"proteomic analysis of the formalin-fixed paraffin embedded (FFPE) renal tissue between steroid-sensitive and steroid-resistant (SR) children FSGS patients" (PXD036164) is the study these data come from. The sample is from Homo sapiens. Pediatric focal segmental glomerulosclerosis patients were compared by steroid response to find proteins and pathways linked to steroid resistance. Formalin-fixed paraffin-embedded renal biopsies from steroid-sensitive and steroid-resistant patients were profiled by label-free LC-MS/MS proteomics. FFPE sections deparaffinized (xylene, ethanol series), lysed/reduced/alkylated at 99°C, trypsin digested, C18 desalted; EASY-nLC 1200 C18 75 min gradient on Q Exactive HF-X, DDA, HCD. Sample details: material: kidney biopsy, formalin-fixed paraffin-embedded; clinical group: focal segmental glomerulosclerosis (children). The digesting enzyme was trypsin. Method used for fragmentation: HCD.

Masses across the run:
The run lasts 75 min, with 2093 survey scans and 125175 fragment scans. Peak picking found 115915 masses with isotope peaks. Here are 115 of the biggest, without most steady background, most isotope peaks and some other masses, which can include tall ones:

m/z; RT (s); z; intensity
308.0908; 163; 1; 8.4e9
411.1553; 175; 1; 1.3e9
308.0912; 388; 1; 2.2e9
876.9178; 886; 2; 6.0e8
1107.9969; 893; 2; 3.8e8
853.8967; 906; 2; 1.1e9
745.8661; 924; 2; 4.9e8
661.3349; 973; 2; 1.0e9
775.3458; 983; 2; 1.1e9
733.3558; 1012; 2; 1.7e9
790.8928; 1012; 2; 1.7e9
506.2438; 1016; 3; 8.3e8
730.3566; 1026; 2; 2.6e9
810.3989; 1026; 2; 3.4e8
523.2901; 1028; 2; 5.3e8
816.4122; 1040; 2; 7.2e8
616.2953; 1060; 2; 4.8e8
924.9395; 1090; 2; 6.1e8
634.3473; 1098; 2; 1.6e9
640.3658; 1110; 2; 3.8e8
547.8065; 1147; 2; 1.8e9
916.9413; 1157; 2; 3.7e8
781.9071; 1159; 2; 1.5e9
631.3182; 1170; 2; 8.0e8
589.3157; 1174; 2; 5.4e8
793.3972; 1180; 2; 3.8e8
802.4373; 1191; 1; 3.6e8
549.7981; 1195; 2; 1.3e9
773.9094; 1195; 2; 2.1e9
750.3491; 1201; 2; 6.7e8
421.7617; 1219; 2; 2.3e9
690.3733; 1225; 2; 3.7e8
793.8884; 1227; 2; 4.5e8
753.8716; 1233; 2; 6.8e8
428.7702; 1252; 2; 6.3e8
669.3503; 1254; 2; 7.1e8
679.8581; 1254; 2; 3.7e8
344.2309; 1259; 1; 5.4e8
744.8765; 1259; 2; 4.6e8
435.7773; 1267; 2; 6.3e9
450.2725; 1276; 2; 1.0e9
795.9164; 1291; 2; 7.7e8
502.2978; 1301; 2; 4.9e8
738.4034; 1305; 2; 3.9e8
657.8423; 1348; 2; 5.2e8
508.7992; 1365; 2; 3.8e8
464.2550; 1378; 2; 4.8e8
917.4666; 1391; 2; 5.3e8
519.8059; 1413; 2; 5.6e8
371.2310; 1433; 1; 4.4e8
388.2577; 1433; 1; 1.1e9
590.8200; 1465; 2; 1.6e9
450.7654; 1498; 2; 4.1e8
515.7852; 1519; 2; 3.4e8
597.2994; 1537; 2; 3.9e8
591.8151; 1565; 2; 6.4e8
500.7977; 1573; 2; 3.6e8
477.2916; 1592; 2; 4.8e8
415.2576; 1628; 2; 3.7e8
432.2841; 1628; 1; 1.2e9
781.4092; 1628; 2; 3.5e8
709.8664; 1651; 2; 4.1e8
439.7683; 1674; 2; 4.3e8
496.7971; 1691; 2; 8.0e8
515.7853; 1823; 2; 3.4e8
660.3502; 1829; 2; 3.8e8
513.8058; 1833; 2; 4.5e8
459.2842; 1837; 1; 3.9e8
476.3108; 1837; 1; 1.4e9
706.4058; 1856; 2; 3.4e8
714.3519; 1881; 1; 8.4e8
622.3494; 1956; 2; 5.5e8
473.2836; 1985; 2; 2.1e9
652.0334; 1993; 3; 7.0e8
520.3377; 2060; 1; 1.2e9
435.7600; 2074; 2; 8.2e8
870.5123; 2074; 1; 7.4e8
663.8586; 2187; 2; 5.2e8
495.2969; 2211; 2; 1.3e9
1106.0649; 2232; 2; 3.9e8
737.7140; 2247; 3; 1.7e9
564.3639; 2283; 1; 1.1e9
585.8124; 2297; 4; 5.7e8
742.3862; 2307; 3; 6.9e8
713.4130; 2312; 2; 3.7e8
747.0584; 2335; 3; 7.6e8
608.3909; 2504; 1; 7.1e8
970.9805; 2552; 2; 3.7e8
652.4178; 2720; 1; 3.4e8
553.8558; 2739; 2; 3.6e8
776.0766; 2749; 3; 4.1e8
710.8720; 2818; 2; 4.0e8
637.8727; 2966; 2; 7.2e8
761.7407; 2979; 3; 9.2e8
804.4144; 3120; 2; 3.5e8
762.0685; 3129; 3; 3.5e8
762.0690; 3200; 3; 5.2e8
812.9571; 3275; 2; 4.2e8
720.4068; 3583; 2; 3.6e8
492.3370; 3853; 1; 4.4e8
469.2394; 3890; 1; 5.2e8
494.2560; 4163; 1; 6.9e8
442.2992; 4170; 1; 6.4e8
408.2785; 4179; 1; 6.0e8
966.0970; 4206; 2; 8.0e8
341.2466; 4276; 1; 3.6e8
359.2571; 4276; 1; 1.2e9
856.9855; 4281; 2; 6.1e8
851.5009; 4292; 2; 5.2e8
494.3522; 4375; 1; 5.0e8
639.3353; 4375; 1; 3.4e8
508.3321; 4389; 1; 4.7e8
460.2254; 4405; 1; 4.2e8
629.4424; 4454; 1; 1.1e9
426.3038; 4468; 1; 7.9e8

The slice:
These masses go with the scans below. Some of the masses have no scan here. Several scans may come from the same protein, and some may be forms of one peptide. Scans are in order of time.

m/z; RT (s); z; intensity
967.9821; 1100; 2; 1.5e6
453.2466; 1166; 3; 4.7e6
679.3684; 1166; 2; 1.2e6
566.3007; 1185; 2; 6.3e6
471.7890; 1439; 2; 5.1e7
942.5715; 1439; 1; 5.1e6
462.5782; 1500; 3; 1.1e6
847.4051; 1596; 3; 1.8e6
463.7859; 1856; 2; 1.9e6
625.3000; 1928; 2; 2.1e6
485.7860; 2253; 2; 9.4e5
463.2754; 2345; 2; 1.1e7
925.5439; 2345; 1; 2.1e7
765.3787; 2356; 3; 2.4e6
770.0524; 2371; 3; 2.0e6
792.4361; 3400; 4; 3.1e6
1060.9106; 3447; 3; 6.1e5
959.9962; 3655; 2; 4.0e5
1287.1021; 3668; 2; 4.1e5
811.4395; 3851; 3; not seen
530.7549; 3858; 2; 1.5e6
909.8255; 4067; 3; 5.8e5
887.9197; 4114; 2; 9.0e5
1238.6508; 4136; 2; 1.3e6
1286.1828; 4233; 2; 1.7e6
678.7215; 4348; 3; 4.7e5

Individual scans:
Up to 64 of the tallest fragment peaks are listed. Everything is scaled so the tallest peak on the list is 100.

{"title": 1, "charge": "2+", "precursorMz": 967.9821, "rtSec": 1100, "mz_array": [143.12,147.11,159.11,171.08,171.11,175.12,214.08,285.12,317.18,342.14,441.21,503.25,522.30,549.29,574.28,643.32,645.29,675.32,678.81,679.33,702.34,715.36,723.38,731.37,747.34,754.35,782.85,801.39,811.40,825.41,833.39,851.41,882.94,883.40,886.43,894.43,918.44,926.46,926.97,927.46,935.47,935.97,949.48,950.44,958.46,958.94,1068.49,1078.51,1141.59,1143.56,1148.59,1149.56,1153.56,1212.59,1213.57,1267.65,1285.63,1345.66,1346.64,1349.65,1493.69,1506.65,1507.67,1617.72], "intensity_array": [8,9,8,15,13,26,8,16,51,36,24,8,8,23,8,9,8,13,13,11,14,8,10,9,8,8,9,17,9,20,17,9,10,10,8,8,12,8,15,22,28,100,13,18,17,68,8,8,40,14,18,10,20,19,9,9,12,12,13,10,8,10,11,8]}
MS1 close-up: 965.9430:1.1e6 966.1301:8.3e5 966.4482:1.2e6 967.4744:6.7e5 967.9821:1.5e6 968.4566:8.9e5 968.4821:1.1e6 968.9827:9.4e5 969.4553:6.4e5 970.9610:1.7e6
Labelled peaks:
y1 +R: 175.12
y4 +YLA: 522.30
y11: 1212.59
y12 +H: 1349.65
y12^2: 675.32
y14 +GT: 1507.67
y14^2: 754.35
y15^2 +G: 782.85
y16^2 +T: 833.39
y17^2 +V: 882.94
y18^2 +A: 918.44
b2 +VA: 171.11
b8: 723.38
b10 +GN: 894.43
y12-CH4SO: 1285.63
y12-CH4SO^2: 643.32
y16-CH4SO^2: 801.39
b11-H2O^2: 503.25
a2: 143.12
prec-CH4SO^2: 935.97
Candidates, best first: {"VAVTGGTHGNEM[Oxidation]SGVYLAR": 0.99}

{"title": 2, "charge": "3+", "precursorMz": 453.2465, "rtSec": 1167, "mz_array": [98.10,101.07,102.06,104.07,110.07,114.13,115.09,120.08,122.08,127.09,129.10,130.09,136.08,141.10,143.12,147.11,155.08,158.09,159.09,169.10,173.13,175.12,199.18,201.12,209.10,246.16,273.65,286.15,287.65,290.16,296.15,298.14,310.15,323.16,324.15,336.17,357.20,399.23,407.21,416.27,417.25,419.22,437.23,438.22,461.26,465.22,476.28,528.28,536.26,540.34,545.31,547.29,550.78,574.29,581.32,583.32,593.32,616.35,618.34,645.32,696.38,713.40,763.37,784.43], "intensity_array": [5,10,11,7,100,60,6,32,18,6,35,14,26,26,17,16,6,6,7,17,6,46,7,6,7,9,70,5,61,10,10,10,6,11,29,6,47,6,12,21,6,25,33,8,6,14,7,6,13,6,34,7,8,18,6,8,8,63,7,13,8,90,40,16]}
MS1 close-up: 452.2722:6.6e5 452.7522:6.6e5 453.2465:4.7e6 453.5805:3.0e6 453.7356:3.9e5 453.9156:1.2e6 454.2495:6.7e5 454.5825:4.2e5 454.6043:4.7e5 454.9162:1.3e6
Labelled peaks:
y1 +R: 175.12
y3 +LQ: 416.27
y4 +E: 545.31
y5 +A: 616.35
y6 +P: 713.40
y6^2: 357.20
y7 +A: 784.43
y8^2 +H: 461.26
b2 +HW: 324.15
b3 +L: 437.23
b4 +H: 574.29
b4^2: 287.65
b5 +A: 645.32
b5^2: 323.16
b7^2 +PA: 407.21
b9^2 +EL: 528.28
y1-NH3: 158.09
y2-NH3: 286.15
y6-NH3: 696.38
b3-H2O: 419.22
a2: 296.15
int. AP-CO: 141.10
int. AP: 169.10
int. PAE: 298.14
imm(Q): 101.07
imm(E): 102.06
imm(H): 110.07
imm(W): 159.09
Candidates, best first: {"HWLHAPAELQR": 0.99}

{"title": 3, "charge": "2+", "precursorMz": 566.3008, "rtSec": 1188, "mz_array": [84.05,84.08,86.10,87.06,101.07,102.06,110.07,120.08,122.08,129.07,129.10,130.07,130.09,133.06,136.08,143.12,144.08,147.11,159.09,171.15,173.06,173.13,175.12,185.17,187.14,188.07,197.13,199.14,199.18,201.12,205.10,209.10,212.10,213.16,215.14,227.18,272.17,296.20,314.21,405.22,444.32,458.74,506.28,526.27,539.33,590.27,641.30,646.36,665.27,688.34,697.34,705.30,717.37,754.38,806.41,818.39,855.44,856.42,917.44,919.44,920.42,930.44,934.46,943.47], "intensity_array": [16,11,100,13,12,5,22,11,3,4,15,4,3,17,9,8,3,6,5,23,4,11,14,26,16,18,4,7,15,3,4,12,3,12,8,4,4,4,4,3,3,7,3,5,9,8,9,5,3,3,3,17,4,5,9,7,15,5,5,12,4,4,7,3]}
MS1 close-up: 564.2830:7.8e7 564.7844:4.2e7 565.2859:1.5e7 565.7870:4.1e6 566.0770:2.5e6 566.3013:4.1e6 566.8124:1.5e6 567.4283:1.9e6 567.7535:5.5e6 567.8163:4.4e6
Labelled peaks:
y1 +R: 175.12
y2 +P: 272.17
y5 +GM[Oxidation]N: 590.27
y6 +D: 705.30
y7 +L: 818.39
y8 +T: 919.44
b2 +VL: 213.16
b3 +T: 314.21
y6-CH4SO: 641.30
y7-CH4SO: 754.38
b3-H2O: 296.20
a2: 185.17
imm(L/I): 86.10
imm(N): 87.06
Candidates, best first: {"VLTLDGM[Oxidation]NPR": 0.99}

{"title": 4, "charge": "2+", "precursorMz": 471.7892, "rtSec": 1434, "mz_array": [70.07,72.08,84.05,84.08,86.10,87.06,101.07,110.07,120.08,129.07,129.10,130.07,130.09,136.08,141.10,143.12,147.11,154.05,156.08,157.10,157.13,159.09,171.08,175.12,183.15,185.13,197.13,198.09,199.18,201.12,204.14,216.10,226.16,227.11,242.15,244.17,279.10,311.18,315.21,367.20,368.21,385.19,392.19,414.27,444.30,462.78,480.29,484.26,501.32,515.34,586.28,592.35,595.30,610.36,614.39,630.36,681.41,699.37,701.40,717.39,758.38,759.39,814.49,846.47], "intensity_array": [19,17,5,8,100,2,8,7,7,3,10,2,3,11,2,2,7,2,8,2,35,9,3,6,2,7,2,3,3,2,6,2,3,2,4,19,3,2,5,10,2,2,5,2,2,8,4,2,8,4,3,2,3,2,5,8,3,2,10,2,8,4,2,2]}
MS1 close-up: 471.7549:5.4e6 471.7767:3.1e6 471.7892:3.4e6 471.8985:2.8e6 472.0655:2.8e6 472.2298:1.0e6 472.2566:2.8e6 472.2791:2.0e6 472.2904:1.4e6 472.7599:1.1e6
Labelled peaks:
y1 +K: 147.11
y2 +P: 244.17
y3 +A: 315.21
y4 +V: 414.27
y5 +S: 501.32
y6 +L: 614.39
b2 +QS: 216.10
y1-H2O: 129.10
y1-NH3: 130.09
y2-H2O: 226.16
y5-H2O^2: 242.15
b2-H2O: 198.09
b3-H2O: 311.18
b6-H2O: 610.36
b7-H2O: 681.41
a1: 101.07
prec-H2O^2: 462.78
int. SL: 201.12
imm(P): 70.07
imm(V): 72.08
imm(Q-NH3): 84.05
imm(K-NH3): 84.08
imm(L/I): 86.10
Candidates, best first: {"QSLLSVAPK": 0.99}

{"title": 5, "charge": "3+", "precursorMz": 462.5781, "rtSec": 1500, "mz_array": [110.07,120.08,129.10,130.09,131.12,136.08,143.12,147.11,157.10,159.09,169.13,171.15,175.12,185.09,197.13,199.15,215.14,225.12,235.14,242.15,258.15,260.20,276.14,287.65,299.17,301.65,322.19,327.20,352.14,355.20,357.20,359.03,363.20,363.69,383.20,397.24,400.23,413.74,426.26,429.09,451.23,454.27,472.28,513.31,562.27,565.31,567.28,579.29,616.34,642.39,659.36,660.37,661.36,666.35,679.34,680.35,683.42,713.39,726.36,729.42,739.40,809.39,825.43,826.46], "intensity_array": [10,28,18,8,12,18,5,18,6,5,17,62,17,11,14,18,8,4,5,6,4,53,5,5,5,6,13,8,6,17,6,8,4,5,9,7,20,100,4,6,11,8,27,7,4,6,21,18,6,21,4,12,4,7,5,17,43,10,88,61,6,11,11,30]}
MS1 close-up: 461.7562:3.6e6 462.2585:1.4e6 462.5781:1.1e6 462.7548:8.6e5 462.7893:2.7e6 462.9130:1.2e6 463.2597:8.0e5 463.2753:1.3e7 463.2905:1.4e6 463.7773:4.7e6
Labelled peaks: -
Candidates, best first: no confident match

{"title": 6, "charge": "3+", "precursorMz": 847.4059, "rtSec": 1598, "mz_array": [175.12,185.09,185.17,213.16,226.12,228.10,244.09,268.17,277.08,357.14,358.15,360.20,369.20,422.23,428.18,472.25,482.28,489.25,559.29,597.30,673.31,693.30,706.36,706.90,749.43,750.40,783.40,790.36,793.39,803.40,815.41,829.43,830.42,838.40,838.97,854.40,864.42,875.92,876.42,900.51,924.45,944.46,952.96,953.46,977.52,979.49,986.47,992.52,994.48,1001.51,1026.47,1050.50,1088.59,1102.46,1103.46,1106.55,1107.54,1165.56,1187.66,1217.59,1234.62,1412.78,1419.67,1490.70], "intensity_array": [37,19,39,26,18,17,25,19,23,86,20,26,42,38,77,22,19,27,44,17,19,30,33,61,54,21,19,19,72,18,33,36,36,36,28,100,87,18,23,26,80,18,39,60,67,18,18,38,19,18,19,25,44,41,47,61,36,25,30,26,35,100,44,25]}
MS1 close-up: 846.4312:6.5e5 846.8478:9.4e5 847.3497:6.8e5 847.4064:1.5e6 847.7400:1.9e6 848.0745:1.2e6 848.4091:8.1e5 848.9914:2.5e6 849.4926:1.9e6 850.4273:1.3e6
Labelled peaks:
y4: 422.23
y5 +H: 559.29
y6 +F: 706.36
y7 +S: 793.39
y8 +A: 864.42
y9 +L: 977.52
y10 +E: 1106.55
y11 +Q: 1234.62
y13 +GQ: 1419.67
y14 +A: 1490.70
y16^2 +PY: 875.92
y17^2 +P: 924.45
y18^2 +G: 952.96
y19^2 +M[Oxidation]: 1026.47
b2 +VL: 213.16
b3 +M[Oxidation]: 360.20
b4 +E: 489.25
b6 +M[Oxidation]G: 693.30
b7 +P: 790.36
y11-NH3: 1217.59
y12-NH3^2: 673.31
y18-NH3^2: 944.46
b9-CH4SO: 986.47
a2: 185.17
y16^2 M+1: 876.42
y18^2 M+1: 953.46
Candidates, best first: {"VLM[Oxidation]EM[Oxidation]GPPYAGQQELASFHSTSK": 0.99}

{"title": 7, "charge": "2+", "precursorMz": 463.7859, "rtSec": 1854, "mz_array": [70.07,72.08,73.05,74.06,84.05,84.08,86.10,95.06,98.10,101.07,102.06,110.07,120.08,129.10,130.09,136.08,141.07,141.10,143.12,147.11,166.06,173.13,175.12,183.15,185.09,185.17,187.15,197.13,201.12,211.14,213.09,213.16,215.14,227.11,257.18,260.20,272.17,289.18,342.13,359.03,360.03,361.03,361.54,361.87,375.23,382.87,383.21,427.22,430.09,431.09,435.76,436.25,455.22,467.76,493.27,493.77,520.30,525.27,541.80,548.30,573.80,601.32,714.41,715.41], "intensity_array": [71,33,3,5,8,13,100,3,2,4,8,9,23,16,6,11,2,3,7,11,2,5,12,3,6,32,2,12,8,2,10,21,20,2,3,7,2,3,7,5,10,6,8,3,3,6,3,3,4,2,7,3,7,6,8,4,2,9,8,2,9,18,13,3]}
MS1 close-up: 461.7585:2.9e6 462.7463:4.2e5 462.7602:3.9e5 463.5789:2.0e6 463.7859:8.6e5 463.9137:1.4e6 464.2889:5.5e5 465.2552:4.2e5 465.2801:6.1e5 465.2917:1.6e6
Labelled peaks:
y1 +K: 147.11
y2 +L: 260.20
y3 +D: 375.23
y5 +PE: 601.32
y6 +L: 714.41
b2 +LV: 213.16
y1-H2O: 129.10
y1-NH3: 130.09
a2: 185.17
int. LP-CO: 183.15
int. LP: 211.14
int. PE: 227.11
int. PED: 342.13
int. LPED: 455.22
imm(P): 70.07
imm(V): 72.08
imm(E-H2O): 84.05
imm(K-NH3): 84.08
imm(L/I): 86.10
imm(E): 102.06
Candidates, best first: {"LVLPEDLK": 0.98}

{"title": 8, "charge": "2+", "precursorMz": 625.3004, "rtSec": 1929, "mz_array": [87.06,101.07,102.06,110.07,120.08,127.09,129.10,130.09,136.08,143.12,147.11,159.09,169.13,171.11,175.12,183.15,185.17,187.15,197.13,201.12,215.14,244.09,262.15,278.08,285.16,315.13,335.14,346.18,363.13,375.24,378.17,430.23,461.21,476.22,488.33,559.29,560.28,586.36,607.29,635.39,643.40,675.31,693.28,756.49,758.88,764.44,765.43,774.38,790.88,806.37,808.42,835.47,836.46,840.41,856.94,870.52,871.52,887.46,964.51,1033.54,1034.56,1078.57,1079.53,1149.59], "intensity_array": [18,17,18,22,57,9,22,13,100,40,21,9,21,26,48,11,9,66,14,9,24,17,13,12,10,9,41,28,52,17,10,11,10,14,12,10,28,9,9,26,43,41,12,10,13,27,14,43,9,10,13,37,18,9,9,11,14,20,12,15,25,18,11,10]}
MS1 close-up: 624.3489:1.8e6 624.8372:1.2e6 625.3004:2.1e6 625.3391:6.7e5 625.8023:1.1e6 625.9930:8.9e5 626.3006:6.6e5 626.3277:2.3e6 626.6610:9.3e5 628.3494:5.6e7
Labelled peaks:
y1 +R: 175.12
y3 +GN: 346.18
y4 +D: 461.21
y5 +V: 560.28
y6 +D: 675.31
y7 +V: 774.38
y8 +L: 887.46
b3 +[Formyl]-GNY: 363.13
b4 +L: 476.22
a3: 335.14
imm(N): 87.06
imm(Y): 136.08
Candidates, best first: {"[Formyl]-GNYLVDVDGNR": 0.85}

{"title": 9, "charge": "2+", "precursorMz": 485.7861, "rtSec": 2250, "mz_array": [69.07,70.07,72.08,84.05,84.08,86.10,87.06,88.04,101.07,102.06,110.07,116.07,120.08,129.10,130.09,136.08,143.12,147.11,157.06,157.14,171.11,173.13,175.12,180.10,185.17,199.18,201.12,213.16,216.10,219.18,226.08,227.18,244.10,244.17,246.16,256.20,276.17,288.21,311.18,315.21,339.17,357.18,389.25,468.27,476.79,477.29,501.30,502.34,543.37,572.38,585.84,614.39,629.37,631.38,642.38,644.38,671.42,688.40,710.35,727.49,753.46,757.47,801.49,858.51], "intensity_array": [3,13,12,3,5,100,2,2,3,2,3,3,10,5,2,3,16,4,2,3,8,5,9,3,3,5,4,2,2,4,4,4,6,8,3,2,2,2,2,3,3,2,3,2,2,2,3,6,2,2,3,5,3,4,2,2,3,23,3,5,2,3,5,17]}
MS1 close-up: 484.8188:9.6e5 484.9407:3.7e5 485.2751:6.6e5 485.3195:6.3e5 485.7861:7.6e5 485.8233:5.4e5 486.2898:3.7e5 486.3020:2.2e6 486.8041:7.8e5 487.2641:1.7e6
Compared with scan 4, the neutral mass is about 27.99 Da heavier. Recurring here: that scan's y1, y2, y3, y5 and y6. Moved by the same mass: scan 4's b2 to 244.10.
Labelled peaks:
y1 +K: 147.11
y2 +P: 244.17
y3 +A: 315.21
y5 +SV: 501.30
y6 +L: 614.39
y7 +L: 727.49
b1 +[Formyl]-Q: 157.06
b2 +S: 244.10
b3 +L: 357.18
y1-H2O: 129.10
y1-NH3: 130.09
b2-H2O: 226.08
b3-H2O: 339.17
a2: 216.10
prec-H2O^2: 476.79
int. VA-CO: 143.12
int. VA: 171.11
int. SL-CO: 173.13
int. LL-CO: 199.18
int. SL: 201.12
int. LL: 227.18
imm(P): 70.07
imm(V): 72.08
imm(Q-NH3): 84.05
imm(K-NH3): 84.08
imm(L/I): 86.10
imm(Q): 101.07
Candidates, best first: {"[Formyl]-QSLLSVAPK": 0.70}

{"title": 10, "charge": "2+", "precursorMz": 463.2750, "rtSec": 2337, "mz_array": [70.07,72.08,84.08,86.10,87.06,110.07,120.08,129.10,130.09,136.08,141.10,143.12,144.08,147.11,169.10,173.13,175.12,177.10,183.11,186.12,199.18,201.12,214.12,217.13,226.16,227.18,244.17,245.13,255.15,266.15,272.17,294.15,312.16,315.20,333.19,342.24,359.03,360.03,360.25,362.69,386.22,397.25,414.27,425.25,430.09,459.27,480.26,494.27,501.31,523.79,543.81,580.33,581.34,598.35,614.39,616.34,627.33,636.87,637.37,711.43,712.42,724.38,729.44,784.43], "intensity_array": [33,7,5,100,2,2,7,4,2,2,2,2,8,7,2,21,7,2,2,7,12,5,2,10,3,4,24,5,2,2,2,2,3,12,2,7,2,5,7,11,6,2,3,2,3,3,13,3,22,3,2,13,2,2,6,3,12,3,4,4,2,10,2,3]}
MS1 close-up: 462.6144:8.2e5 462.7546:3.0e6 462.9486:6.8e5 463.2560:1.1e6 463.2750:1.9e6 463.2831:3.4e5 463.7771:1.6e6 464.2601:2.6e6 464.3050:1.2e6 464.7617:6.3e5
Compared with scan 4, the neutral mass is about 17.03 Da lighter. Shared peaks include scan 4's y1, y2, y3, y4, y5 and y6.
Labelled peaks:
y1 +K: 147.11
y2 +P: 244.17
y3 +A: 315.20
y4 +V: 414.27
y5 +S: 501.31
y6 +L: 614.39
b3 +[Gln->pyro-Glu]-QSL: 312.16
b4 +L: 425.25
y1-H2O: 129.10
y1-NH3: 130.09
y2-H2O: 226.16
y4-NH3: 397.25
b3-H2O: 294.15
b5-H2O: 494.27
int. AP-CO: 141.10
int. AP: 169.10
int. SL-CO: 173.13
int. SL-H2O: 183.11
int. LL-CO: 199.18
int. SL: 201.12
int. LL: 227.18
imm(P): 70.07
imm(V): 72.08
imm(K-NH3): 84.08
imm(L/I): 86.10
Candidates, best first: {"[Gln->pyro-Glu]-QSLLSVAPK": 0.99}

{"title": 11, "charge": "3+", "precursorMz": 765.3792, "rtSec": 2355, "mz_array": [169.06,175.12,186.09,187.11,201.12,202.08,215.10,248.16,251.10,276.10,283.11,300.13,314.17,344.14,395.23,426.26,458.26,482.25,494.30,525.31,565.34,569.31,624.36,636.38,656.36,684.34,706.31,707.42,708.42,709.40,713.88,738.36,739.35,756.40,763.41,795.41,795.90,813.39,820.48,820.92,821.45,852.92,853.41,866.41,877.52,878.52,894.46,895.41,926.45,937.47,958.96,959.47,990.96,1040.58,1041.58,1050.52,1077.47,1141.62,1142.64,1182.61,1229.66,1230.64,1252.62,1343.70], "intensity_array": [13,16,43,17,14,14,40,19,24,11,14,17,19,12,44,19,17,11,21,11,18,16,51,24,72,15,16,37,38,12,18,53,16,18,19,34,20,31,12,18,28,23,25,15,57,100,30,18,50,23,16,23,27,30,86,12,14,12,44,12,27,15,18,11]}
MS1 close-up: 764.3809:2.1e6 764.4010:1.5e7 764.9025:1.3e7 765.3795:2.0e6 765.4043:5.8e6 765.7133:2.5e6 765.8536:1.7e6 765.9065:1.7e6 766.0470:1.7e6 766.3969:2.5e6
Labelled peaks:
y1 +R: 175.12
y5: 525.31
y12^2: 656.36
y13^2 +D: 713.88
y14^2 +Y: 795.41
y15^2 +D: 852.92
y16^2 +F: 926.45
y17^2 +E: 990.96
b2 +VD: 215.10
b3 +V: 314.17
y12-CH4SO^2: 624.36
y14-CH4SO^2: 763.41
y15-CH4SO^2: 820.92
y16-CH4SO^2: 894.46
a2: 187.11
Candidates, best first: {"VDVEFDYDGPLM[Oxidation]K[Methyl]TEVPGPR": 0.20, "VDVEFDYDGPLM[Oxidation]KTE[Methyl]VPGPR": 0.10}

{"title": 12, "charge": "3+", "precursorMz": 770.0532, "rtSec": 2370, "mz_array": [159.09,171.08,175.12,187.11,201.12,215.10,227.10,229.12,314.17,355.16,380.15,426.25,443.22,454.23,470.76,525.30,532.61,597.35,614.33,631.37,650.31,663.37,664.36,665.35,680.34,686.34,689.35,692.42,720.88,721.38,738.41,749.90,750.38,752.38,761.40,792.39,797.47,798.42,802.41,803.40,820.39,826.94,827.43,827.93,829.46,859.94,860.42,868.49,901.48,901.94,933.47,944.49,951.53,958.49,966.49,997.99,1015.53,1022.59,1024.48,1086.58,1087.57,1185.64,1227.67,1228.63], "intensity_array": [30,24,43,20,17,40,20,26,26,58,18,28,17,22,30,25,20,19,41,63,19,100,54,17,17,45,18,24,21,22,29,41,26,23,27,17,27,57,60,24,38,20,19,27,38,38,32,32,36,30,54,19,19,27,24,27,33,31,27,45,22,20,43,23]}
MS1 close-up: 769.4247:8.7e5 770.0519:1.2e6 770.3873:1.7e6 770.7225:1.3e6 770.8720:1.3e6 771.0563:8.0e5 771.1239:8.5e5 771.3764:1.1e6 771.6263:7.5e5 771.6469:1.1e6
Labelled peaks:
y1 +R: 175.12
y4 +PGP: 426.25
y12^2: 663.37
y13^2 +D: 720.88
y14^2 +Y: 802.41
y15^2 +D: 859.94
y16^2 +F: 933.47
y17^2 +E: 997.99
b2 +VD: 215.10
b3 +V: 314.17
b4 +E: 443.22
y12-CH4SO^2: 631.37
y15-CH4SO^2: 827.93
a2: 187.11
y13^2 M+1: 721.38
Candidates, best first: {"VDVEFDYDGPLM[Oxidation]K[Dimethyl]TEVPGPR": 0.30}

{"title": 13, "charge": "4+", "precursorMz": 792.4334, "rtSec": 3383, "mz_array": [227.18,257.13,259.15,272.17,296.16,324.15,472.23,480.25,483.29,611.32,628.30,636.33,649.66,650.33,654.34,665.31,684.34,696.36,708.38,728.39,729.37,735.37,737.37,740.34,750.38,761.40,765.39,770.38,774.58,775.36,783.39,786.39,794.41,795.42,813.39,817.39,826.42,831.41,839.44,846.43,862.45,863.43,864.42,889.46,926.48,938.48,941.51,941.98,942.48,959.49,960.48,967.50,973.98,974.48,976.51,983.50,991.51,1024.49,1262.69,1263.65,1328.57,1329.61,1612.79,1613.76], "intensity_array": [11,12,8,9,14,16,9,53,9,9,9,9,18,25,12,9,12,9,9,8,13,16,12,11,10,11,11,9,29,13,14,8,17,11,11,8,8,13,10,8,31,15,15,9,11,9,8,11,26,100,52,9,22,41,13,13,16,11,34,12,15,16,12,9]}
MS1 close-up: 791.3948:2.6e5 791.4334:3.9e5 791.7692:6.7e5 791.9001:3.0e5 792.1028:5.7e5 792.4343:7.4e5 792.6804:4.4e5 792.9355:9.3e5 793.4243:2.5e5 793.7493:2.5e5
Labelled peaks:
y5: 636.33
y6 +E: 765.39
y7 +P: 862.45
y8 +P: 959.49
y8^2: 480.25
b2 +LI: 227.18
b4 +QQ: 483.29
b18^2: 991.51
int. PPENFV: 684.34
Candidates, best first: {"LIQQPQNASM[Oxidation]FVNRPALGILPPENFVEK": 0.90}

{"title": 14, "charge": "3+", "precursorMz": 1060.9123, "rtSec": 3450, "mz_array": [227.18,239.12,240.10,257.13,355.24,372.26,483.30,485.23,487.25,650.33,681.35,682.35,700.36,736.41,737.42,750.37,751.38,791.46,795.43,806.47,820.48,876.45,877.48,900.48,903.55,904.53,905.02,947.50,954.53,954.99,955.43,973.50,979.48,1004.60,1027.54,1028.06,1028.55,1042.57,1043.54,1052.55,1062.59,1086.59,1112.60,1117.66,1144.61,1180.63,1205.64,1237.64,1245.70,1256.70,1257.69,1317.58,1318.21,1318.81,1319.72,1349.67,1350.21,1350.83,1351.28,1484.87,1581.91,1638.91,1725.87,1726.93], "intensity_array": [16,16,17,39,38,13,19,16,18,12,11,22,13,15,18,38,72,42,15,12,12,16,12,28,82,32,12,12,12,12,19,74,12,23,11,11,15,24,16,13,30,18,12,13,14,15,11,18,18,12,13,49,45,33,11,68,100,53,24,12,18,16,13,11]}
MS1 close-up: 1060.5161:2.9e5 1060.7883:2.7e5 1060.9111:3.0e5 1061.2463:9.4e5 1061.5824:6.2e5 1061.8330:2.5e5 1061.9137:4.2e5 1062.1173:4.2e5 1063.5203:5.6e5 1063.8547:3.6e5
Labelled peaks:
y7: 876.45
y8 +P: 973.50
y8^2: 487.25
y9 +L: 1086.59
y11 +GI: 1256.70
y20^2: 1144.61
b2 +LI: 227.18
b3 +Q: 355.24
b4 +Q: 483.30
b23-NH3^2: 1257.69
Candidates, best first: {"LIQQPQNASM[Oxidation]FVNRPALGILPPENFVE[Methyl]K": 0.15, "LIQQPQNASM[Oxidation]FVNRPALGILPPE[Methyl]NFVEK": 0.15}

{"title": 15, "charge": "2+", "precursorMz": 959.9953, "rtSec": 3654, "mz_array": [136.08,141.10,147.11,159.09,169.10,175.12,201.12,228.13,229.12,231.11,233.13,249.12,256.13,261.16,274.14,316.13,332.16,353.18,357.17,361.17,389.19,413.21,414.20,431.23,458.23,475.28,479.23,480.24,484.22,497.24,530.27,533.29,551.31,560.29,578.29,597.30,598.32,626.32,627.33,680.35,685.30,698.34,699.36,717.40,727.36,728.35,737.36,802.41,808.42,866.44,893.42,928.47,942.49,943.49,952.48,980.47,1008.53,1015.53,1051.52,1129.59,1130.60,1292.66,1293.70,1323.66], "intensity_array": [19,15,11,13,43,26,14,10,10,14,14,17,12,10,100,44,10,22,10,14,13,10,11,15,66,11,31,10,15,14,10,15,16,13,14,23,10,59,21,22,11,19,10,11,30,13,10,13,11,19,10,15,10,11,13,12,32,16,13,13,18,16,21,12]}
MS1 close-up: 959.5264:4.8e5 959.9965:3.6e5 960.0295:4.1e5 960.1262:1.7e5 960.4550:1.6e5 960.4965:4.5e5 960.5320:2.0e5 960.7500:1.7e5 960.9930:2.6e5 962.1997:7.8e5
Labelled peaks:
y3 +PAS: 274.14
y4 +S: 361.17
y5 +P: 458.23
y7 +PA: 626.32
y8 +T: 727.36
y11 +PAL: 1008.53
y14 +PAM[Oxidation]: 1323.66
b2 +FT: 249.12
b4 +FT: 497.24
y3-H2O: 256.13
b2-H2O: 231.11
b4-H2O: 479.23
b5-H2O: 578.29
b8-H2O: 893.42
b10-CH4SO: 1015.53
int. PAM[Oxidation]: 316.13
int. PAPS: 353.18
int. PAM[Oxidation]PA: 484.22
int. PAM[Oxidation]PAL: 597.30
Candidates, best first: {"FTFTVPAM[Oxidation]PALTPAPSPAS": 0.99}

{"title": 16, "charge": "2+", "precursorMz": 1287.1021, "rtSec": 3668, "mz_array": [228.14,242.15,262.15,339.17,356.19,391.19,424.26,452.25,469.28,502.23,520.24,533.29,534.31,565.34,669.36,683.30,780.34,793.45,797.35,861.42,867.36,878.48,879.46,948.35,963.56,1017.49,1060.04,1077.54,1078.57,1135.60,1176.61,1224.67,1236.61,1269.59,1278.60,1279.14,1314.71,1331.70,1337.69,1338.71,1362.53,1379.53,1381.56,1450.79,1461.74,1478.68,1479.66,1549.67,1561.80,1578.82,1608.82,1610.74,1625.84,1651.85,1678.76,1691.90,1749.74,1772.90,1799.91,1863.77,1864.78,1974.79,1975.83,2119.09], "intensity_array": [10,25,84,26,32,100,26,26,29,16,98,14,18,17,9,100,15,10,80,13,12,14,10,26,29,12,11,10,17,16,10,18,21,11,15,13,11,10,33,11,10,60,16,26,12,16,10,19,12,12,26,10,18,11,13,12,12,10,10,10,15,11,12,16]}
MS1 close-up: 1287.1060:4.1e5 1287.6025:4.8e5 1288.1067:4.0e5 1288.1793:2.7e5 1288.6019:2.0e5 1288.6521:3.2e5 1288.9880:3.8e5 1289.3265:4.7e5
Labelled peaks:
y2 +SR: 262.15
y3 +E: 391.19
y4 +E: 520.24
y5 +Y: 683.30
y6 +N: 797.35
y7 +C[Trioxidation]: 948.35
y10 +HFF: 1379.53
y14: 1749.74
y15 +N: 1863.77
b2 +QL: 242.15
b3 +N: 356.19
b4 +I: 469.28
b12: 1331.70
b14 +FF: 1625.84
y4-H2O: 502.23
y16-NH3: 1974.79
b3-NH3: 339.17
b4-NH3: 452.25
b5-NH3: 565.34
b8-NH3: 878.48
b14-NH3: 1608.82
y15 M+1: 1864.78
Candidates, best first: {"QLNIIQNAEAVHFFC[Trioxidation]NYEESR": 0.90}

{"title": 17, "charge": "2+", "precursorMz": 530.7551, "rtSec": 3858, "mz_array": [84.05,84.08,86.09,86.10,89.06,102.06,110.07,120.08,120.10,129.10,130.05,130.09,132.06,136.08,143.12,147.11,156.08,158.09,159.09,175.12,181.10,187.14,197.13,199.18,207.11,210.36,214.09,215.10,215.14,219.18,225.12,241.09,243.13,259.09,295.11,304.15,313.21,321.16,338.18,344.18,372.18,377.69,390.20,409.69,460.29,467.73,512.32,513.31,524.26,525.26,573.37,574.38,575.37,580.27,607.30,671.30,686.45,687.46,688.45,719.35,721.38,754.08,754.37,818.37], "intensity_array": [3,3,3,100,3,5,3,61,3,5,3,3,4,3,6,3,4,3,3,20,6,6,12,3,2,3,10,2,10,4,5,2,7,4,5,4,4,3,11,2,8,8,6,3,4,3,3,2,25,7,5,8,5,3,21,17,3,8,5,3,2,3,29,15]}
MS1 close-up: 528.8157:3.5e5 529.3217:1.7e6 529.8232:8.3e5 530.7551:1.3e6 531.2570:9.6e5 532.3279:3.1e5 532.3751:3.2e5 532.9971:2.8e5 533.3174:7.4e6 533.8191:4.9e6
Labelled peaks:
y1 +R: 175.12
y2 +Y: 338.18
y3 +W: 524.26
y4 +M[Oxidation]: 671.30
y5 +F: 818.37
y5^2: 409.69
b1 +[Formyl]-T: 130.05
b2 +I: 243.13
b3 +F: 390.20
y1-NH3: 158.09
y2-NH3: 321.16
y4-CH4SO: 607.30
y5-CH4SO: 754.37
y5-CH4SO^2: 377.69
b2-H2O: 225.12
a1: 102.06
a2: 215.14
int. FM[Oxidation]: 295.11
imm(L/I): 86.10
imm(F): 120.08
imm(Y): 136.08
imm(W): 159.09
Candidates, best first: {"[Formyl]-TIFM[Oxidation]WYR": 0.85}

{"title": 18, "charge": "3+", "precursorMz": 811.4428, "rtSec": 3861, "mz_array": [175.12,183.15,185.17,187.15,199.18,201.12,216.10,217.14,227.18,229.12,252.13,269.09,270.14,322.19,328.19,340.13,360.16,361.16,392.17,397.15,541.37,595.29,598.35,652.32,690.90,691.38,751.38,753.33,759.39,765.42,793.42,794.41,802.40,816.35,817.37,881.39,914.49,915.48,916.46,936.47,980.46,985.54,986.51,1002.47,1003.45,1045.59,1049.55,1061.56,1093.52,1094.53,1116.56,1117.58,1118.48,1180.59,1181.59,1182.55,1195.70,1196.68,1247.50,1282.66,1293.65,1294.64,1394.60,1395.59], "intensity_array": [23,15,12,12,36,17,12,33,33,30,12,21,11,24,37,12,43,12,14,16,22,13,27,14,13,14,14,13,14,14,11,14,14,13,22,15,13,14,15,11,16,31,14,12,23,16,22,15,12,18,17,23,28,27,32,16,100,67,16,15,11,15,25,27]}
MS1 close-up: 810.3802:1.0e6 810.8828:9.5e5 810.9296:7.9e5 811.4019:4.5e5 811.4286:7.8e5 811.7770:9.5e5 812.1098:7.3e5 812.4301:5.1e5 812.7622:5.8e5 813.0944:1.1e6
Labelled peaks:
y3^2 +LLK: 187.15
y5 +PA: 541.37
y9: 985.54
y11 +PI: 1195.70
y11^2: 598.35
b3 +MLD: 360.16
a2: 217.14
Candidates, best first: {"MLDLYSQISSVPIGYSHPALLK": 0.60}

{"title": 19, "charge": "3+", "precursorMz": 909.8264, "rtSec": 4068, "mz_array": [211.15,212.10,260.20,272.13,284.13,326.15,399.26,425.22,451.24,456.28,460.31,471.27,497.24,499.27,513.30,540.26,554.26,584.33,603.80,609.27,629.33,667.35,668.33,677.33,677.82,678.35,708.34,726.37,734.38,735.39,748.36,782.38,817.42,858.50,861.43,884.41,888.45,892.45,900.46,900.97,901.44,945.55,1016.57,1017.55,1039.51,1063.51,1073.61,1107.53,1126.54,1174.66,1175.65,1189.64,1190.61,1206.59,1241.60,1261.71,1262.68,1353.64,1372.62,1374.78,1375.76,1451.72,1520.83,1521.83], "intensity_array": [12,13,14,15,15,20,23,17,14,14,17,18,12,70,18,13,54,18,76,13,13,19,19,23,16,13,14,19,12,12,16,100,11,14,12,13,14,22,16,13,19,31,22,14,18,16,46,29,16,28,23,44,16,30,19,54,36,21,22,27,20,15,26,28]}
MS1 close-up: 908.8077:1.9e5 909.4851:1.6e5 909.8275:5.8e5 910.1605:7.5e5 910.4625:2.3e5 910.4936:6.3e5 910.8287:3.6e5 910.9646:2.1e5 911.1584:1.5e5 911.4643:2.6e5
Labelled peaks:
y2 +LK: 260.20
y4 +TV: 460.31
y9: 945.55
y11 +GA: 1073.61
y12 +T: 1174.66
y13 +S: 1261.71
y14 +L: 1374.78
y15 +F: 1521.83
b2 +RD: 272.13
b5 +GGI: 499.27
b7 +PA: 667.35
b8 +D: 782.38
b10^2 +PN: 497.24
b11 +N: 1107.53
b11^2: 554.26
b12 +V: 1206.59
b12^2: 603.80
b13 +F: 1353.64
b13^2: 677.33
b9-H2O: 861.43
b13-H2O^2: 668.33
a5: 471.27
int. IP: 211.15
int. PN: 212.10
int. PAD: 284.13
int. PADPNN: 609.27
Candidates, best first: {"RDGGIPADPNNVFLSTGASDAIVTVLK": 0.99}

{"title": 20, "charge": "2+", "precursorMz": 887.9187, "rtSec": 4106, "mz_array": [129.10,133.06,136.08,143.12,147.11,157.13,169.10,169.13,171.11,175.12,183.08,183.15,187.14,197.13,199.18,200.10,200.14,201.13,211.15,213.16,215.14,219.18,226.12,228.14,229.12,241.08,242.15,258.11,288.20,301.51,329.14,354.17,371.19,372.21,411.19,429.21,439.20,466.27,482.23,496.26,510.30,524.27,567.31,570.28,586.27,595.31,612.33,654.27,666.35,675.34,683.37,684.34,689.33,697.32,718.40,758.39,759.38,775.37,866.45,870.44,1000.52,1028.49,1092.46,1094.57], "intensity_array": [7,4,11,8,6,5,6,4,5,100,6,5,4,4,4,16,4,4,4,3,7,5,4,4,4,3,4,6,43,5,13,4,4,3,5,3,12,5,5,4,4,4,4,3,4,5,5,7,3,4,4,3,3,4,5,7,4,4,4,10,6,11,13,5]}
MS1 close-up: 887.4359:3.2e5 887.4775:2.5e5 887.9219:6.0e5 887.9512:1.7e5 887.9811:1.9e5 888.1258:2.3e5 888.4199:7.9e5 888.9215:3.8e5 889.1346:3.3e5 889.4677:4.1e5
Labelled peaks:
y1 +R: 175.12
y2 +L: 288.20
y3 +C[Trioxidation]: 439.20
y4 +F: 586.27
y8: 1092.46
b2 +AQ: 200.10
b3 +E: 329.14
b6 +LGL: 612.33
b7 +A: 683.37
b2-NH3: 183.08
b5-NH3: 482.23
b6-NH3: 595.31
b7-NH3: 666.35
int. LG-CO: 143.12
int. AP: 169.10
int. LG: 171.11
int. GLA: 242.15
int. QE: 258.11
int. QEL: 371.19
Candidates, best first: {"AQELGLAPDM[Oxidation]FFC[Trioxidation]LR": 0.80, "AQELGLAP[Oxidation]DMFFC[Trioxidation]LR": 0.05}

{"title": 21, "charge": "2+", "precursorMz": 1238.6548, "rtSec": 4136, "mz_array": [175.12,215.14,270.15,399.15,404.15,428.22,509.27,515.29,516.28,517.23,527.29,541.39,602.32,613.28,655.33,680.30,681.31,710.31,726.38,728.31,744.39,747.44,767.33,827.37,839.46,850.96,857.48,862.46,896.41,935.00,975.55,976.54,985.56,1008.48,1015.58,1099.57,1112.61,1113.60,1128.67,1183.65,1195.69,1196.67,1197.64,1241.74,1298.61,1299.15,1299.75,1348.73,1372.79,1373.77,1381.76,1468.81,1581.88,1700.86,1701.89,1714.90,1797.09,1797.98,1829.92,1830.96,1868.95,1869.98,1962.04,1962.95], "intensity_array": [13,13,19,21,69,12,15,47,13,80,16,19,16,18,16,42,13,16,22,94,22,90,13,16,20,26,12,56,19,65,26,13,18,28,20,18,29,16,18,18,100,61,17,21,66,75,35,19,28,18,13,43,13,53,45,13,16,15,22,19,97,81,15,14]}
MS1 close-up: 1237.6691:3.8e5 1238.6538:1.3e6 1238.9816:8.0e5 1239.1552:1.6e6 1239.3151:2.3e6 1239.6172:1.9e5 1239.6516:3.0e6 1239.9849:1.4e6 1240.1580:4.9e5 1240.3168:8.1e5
Labelled peaks:
y9: 985.56
y11 +PI: 1195.69
y13 +SV: 1381.76
y14 +S: 1468.81
y15 +I: 1581.88
b3 +[Formyl]-M[Oxidation]LD: 404.15
b4 +L: 517.23
b5 +Y: 680.30
b6 +S: 767.33
b8 +QI: 1008.48
y7-H2O: 747.44
Candidates, best first: {"[Formyl]-M[Oxidation]LDLYSQISSVPIGYSHPALLK": 0.40}

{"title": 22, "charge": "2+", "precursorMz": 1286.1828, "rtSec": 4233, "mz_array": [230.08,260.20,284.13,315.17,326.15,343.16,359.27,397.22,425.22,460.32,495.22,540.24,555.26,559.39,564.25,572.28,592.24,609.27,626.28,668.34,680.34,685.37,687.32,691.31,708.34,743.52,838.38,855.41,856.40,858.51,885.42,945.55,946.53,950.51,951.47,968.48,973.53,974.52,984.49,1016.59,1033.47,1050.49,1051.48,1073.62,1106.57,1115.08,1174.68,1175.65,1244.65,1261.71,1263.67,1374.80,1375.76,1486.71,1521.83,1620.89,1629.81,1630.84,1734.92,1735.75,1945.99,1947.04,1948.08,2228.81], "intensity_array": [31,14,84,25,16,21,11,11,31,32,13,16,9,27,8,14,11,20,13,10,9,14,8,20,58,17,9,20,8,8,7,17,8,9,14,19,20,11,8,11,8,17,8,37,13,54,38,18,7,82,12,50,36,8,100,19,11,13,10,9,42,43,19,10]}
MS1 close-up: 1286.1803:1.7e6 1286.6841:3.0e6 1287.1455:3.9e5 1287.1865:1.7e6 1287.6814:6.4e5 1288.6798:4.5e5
Compared with scan 19, this peptide measures about 156.11 Da lighter. Shared peaks include that scan's y2, y4, y9, y11, y12, y13, y14 and y15. Moved by the same mass: scan 19's b5 to 343.16 (b4 here), b8 to 626.28 (b7 here), b12 to 1050.49 (b11 here).
Labelled peaks:
y2 +LK: 260.20
y3 +V: 359.27
y4 +T: 460.32
y5 +V: 559.39
y9: 945.55
y10 +A: 1016.59
y11 +G: 1073.62
y12 +T: 1174.68
y13 +S: 1261.71
y14 +L: 1374.80
y15 +F: 1521.83
y16 +V: 1620.89
y19^2 +PNN: 973.53
y22^2 +PAD: 1115.08
b3 +DGG: 230.08
b4 +I: 343.16
b7 +PAD: 626.28
b11: 1050.49
y22-NH3^2: 1106.57
b11-NH3: 1033.47
a4: 315.17
int. PAD: 284.13
int. PNN: 326.15
int. PNNV: 425.22
int. PADPN: 495.22
int. PADPNN: 609.27
int. PNNVFL: 685.37
Candidates, best first: {"DGGIPADPNNVFLSTGASDAIVTVLK": 0.99}

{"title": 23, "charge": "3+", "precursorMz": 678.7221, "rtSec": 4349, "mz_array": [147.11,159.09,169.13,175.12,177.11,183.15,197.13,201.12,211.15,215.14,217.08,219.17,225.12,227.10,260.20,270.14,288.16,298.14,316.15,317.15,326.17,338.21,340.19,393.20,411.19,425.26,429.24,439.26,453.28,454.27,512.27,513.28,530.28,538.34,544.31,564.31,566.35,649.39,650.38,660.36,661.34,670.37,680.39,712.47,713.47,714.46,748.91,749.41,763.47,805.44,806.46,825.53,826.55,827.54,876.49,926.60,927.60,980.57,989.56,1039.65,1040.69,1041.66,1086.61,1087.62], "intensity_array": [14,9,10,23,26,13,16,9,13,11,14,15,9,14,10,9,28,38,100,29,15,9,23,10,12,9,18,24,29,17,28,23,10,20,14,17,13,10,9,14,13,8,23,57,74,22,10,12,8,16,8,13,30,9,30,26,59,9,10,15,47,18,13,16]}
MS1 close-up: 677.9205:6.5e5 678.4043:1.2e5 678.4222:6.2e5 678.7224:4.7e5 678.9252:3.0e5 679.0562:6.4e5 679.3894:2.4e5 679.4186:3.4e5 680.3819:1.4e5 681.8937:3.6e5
Labelled peaks:
y4: 564.31
y6 +QL: 805.44
y7 +A: 876.49
y9 +PL: 1086.61
y13^2: 748.91
b2 +PV: 197.13
b3 +E: 326.17
b4 +L: 439.26
y5-NH3: 660.36
a2: 169.13
y13^2 M+1: 749.41
y9 M+1: 1087.62
Candidates, best first: {"PVELVPPESPLAQLFLER": 0.75}

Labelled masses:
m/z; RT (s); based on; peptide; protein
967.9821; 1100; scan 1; VAVTGGTHGNEM[Oxidation]SGVYLAR; ACY3
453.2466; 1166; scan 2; HWLHAPAELQR; ACY3
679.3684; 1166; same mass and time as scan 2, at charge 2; HWLHAPAELQR; ACY3
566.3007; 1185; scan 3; VLTLDGM[Oxidation]NPR; GPT
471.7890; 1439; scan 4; QSLLSVAPK; ABAT
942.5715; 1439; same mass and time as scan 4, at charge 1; QSLLSVAPK; ABAT
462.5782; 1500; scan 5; not assigned; -
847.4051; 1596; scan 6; VLM[Oxidation]EM[Oxidation]GPPYAGQQELASFHSTSK; GPT
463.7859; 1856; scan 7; LVLPEDLK; ASB9
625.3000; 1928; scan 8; [Formyl]-GNYLVDVDGNR; ABAT
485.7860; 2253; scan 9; [Formyl]-QSLLSVAPK (uncertain); ABAT, if the peptide is right
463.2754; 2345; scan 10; [Gln->pyro-Glu]-QSLLSVAPK; ABAT
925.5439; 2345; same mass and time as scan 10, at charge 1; [Gln->pyro-Glu]-QSLLSVAPK; ABAT
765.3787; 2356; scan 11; VDVEFDYDGPLM[Oxidation]K[Methyl]TEVPGPR (only a guess); ABAT, if the peptide is right
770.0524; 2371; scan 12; VDVEFDYDGPLM[Oxidation]K[Dimethyl]TEVPGPR (only a guess); ABAT, if the peptide is right
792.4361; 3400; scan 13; LIQQPQNASM[Oxidation]FVNRPALGILPPENFVEK; ABAT
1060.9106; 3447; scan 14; LIQQPQNASM[Oxidation]FVNRPALGILPPENFVE[Methyl]K (only a guess); ABAT, if the peptide is right
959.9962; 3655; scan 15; FTFTVPAM[Oxidation]PALTPAPSPAS; ACY3
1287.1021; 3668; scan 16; QLNIIQNAEAVHFFC[Trioxidation]NYEESR; ABAT
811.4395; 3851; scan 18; MLDLYSQISSVPIGYSHPALLK (uncertain); ABAT, if the peptide is right
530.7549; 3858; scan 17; [Formyl]-TIFM[Oxidation]WYR; ABAT
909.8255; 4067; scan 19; RDGGIPADPNNVFLSTGASDAIVTVLK; GPT
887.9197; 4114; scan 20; AQELGLAPDM[Oxidation]FFC[Trioxidation]LR (site uncertain); GPT
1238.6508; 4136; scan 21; [Formyl]-M[Oxidation]LDLYSQISSVPIGYSHPALLK (only a guess); ABAT, if the peptide is right
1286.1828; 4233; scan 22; DGGIPADPNNVFLSTGASDAIVTVLK; GPT
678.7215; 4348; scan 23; PVELVPPESPLAQLFLER (uncertain); ASB9, if the peptide is right

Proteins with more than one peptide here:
- Scans 1, 2 and 15: 3 peptides of N-acyl-aromatic-L-amino acid amidohydrolase (carboxylate-forming) (ACY3, Q96HD9). These scans cover residues 14-43 and 301-319 of its 319 residues.
- Scans 3, 6, 19, 20 and 22: 5 peptides of Alanine aminotransferase 1 (GPT, P24298). These scans cover residues 20-29, 143-169, 292-314 and 428-442 of its 496 residues.
- Scans 4, 8, 10, 13, 16 and 17: 5 peptides of 4-aminobutyrate aminotransferase, mitochondrial (ABAT, P80404). These scans cover residues 61-92, 115-142, 145-153 and 174-180 of its 500 residues. Scans 9, 11, 12, 14, 18 and 21 may belong here too.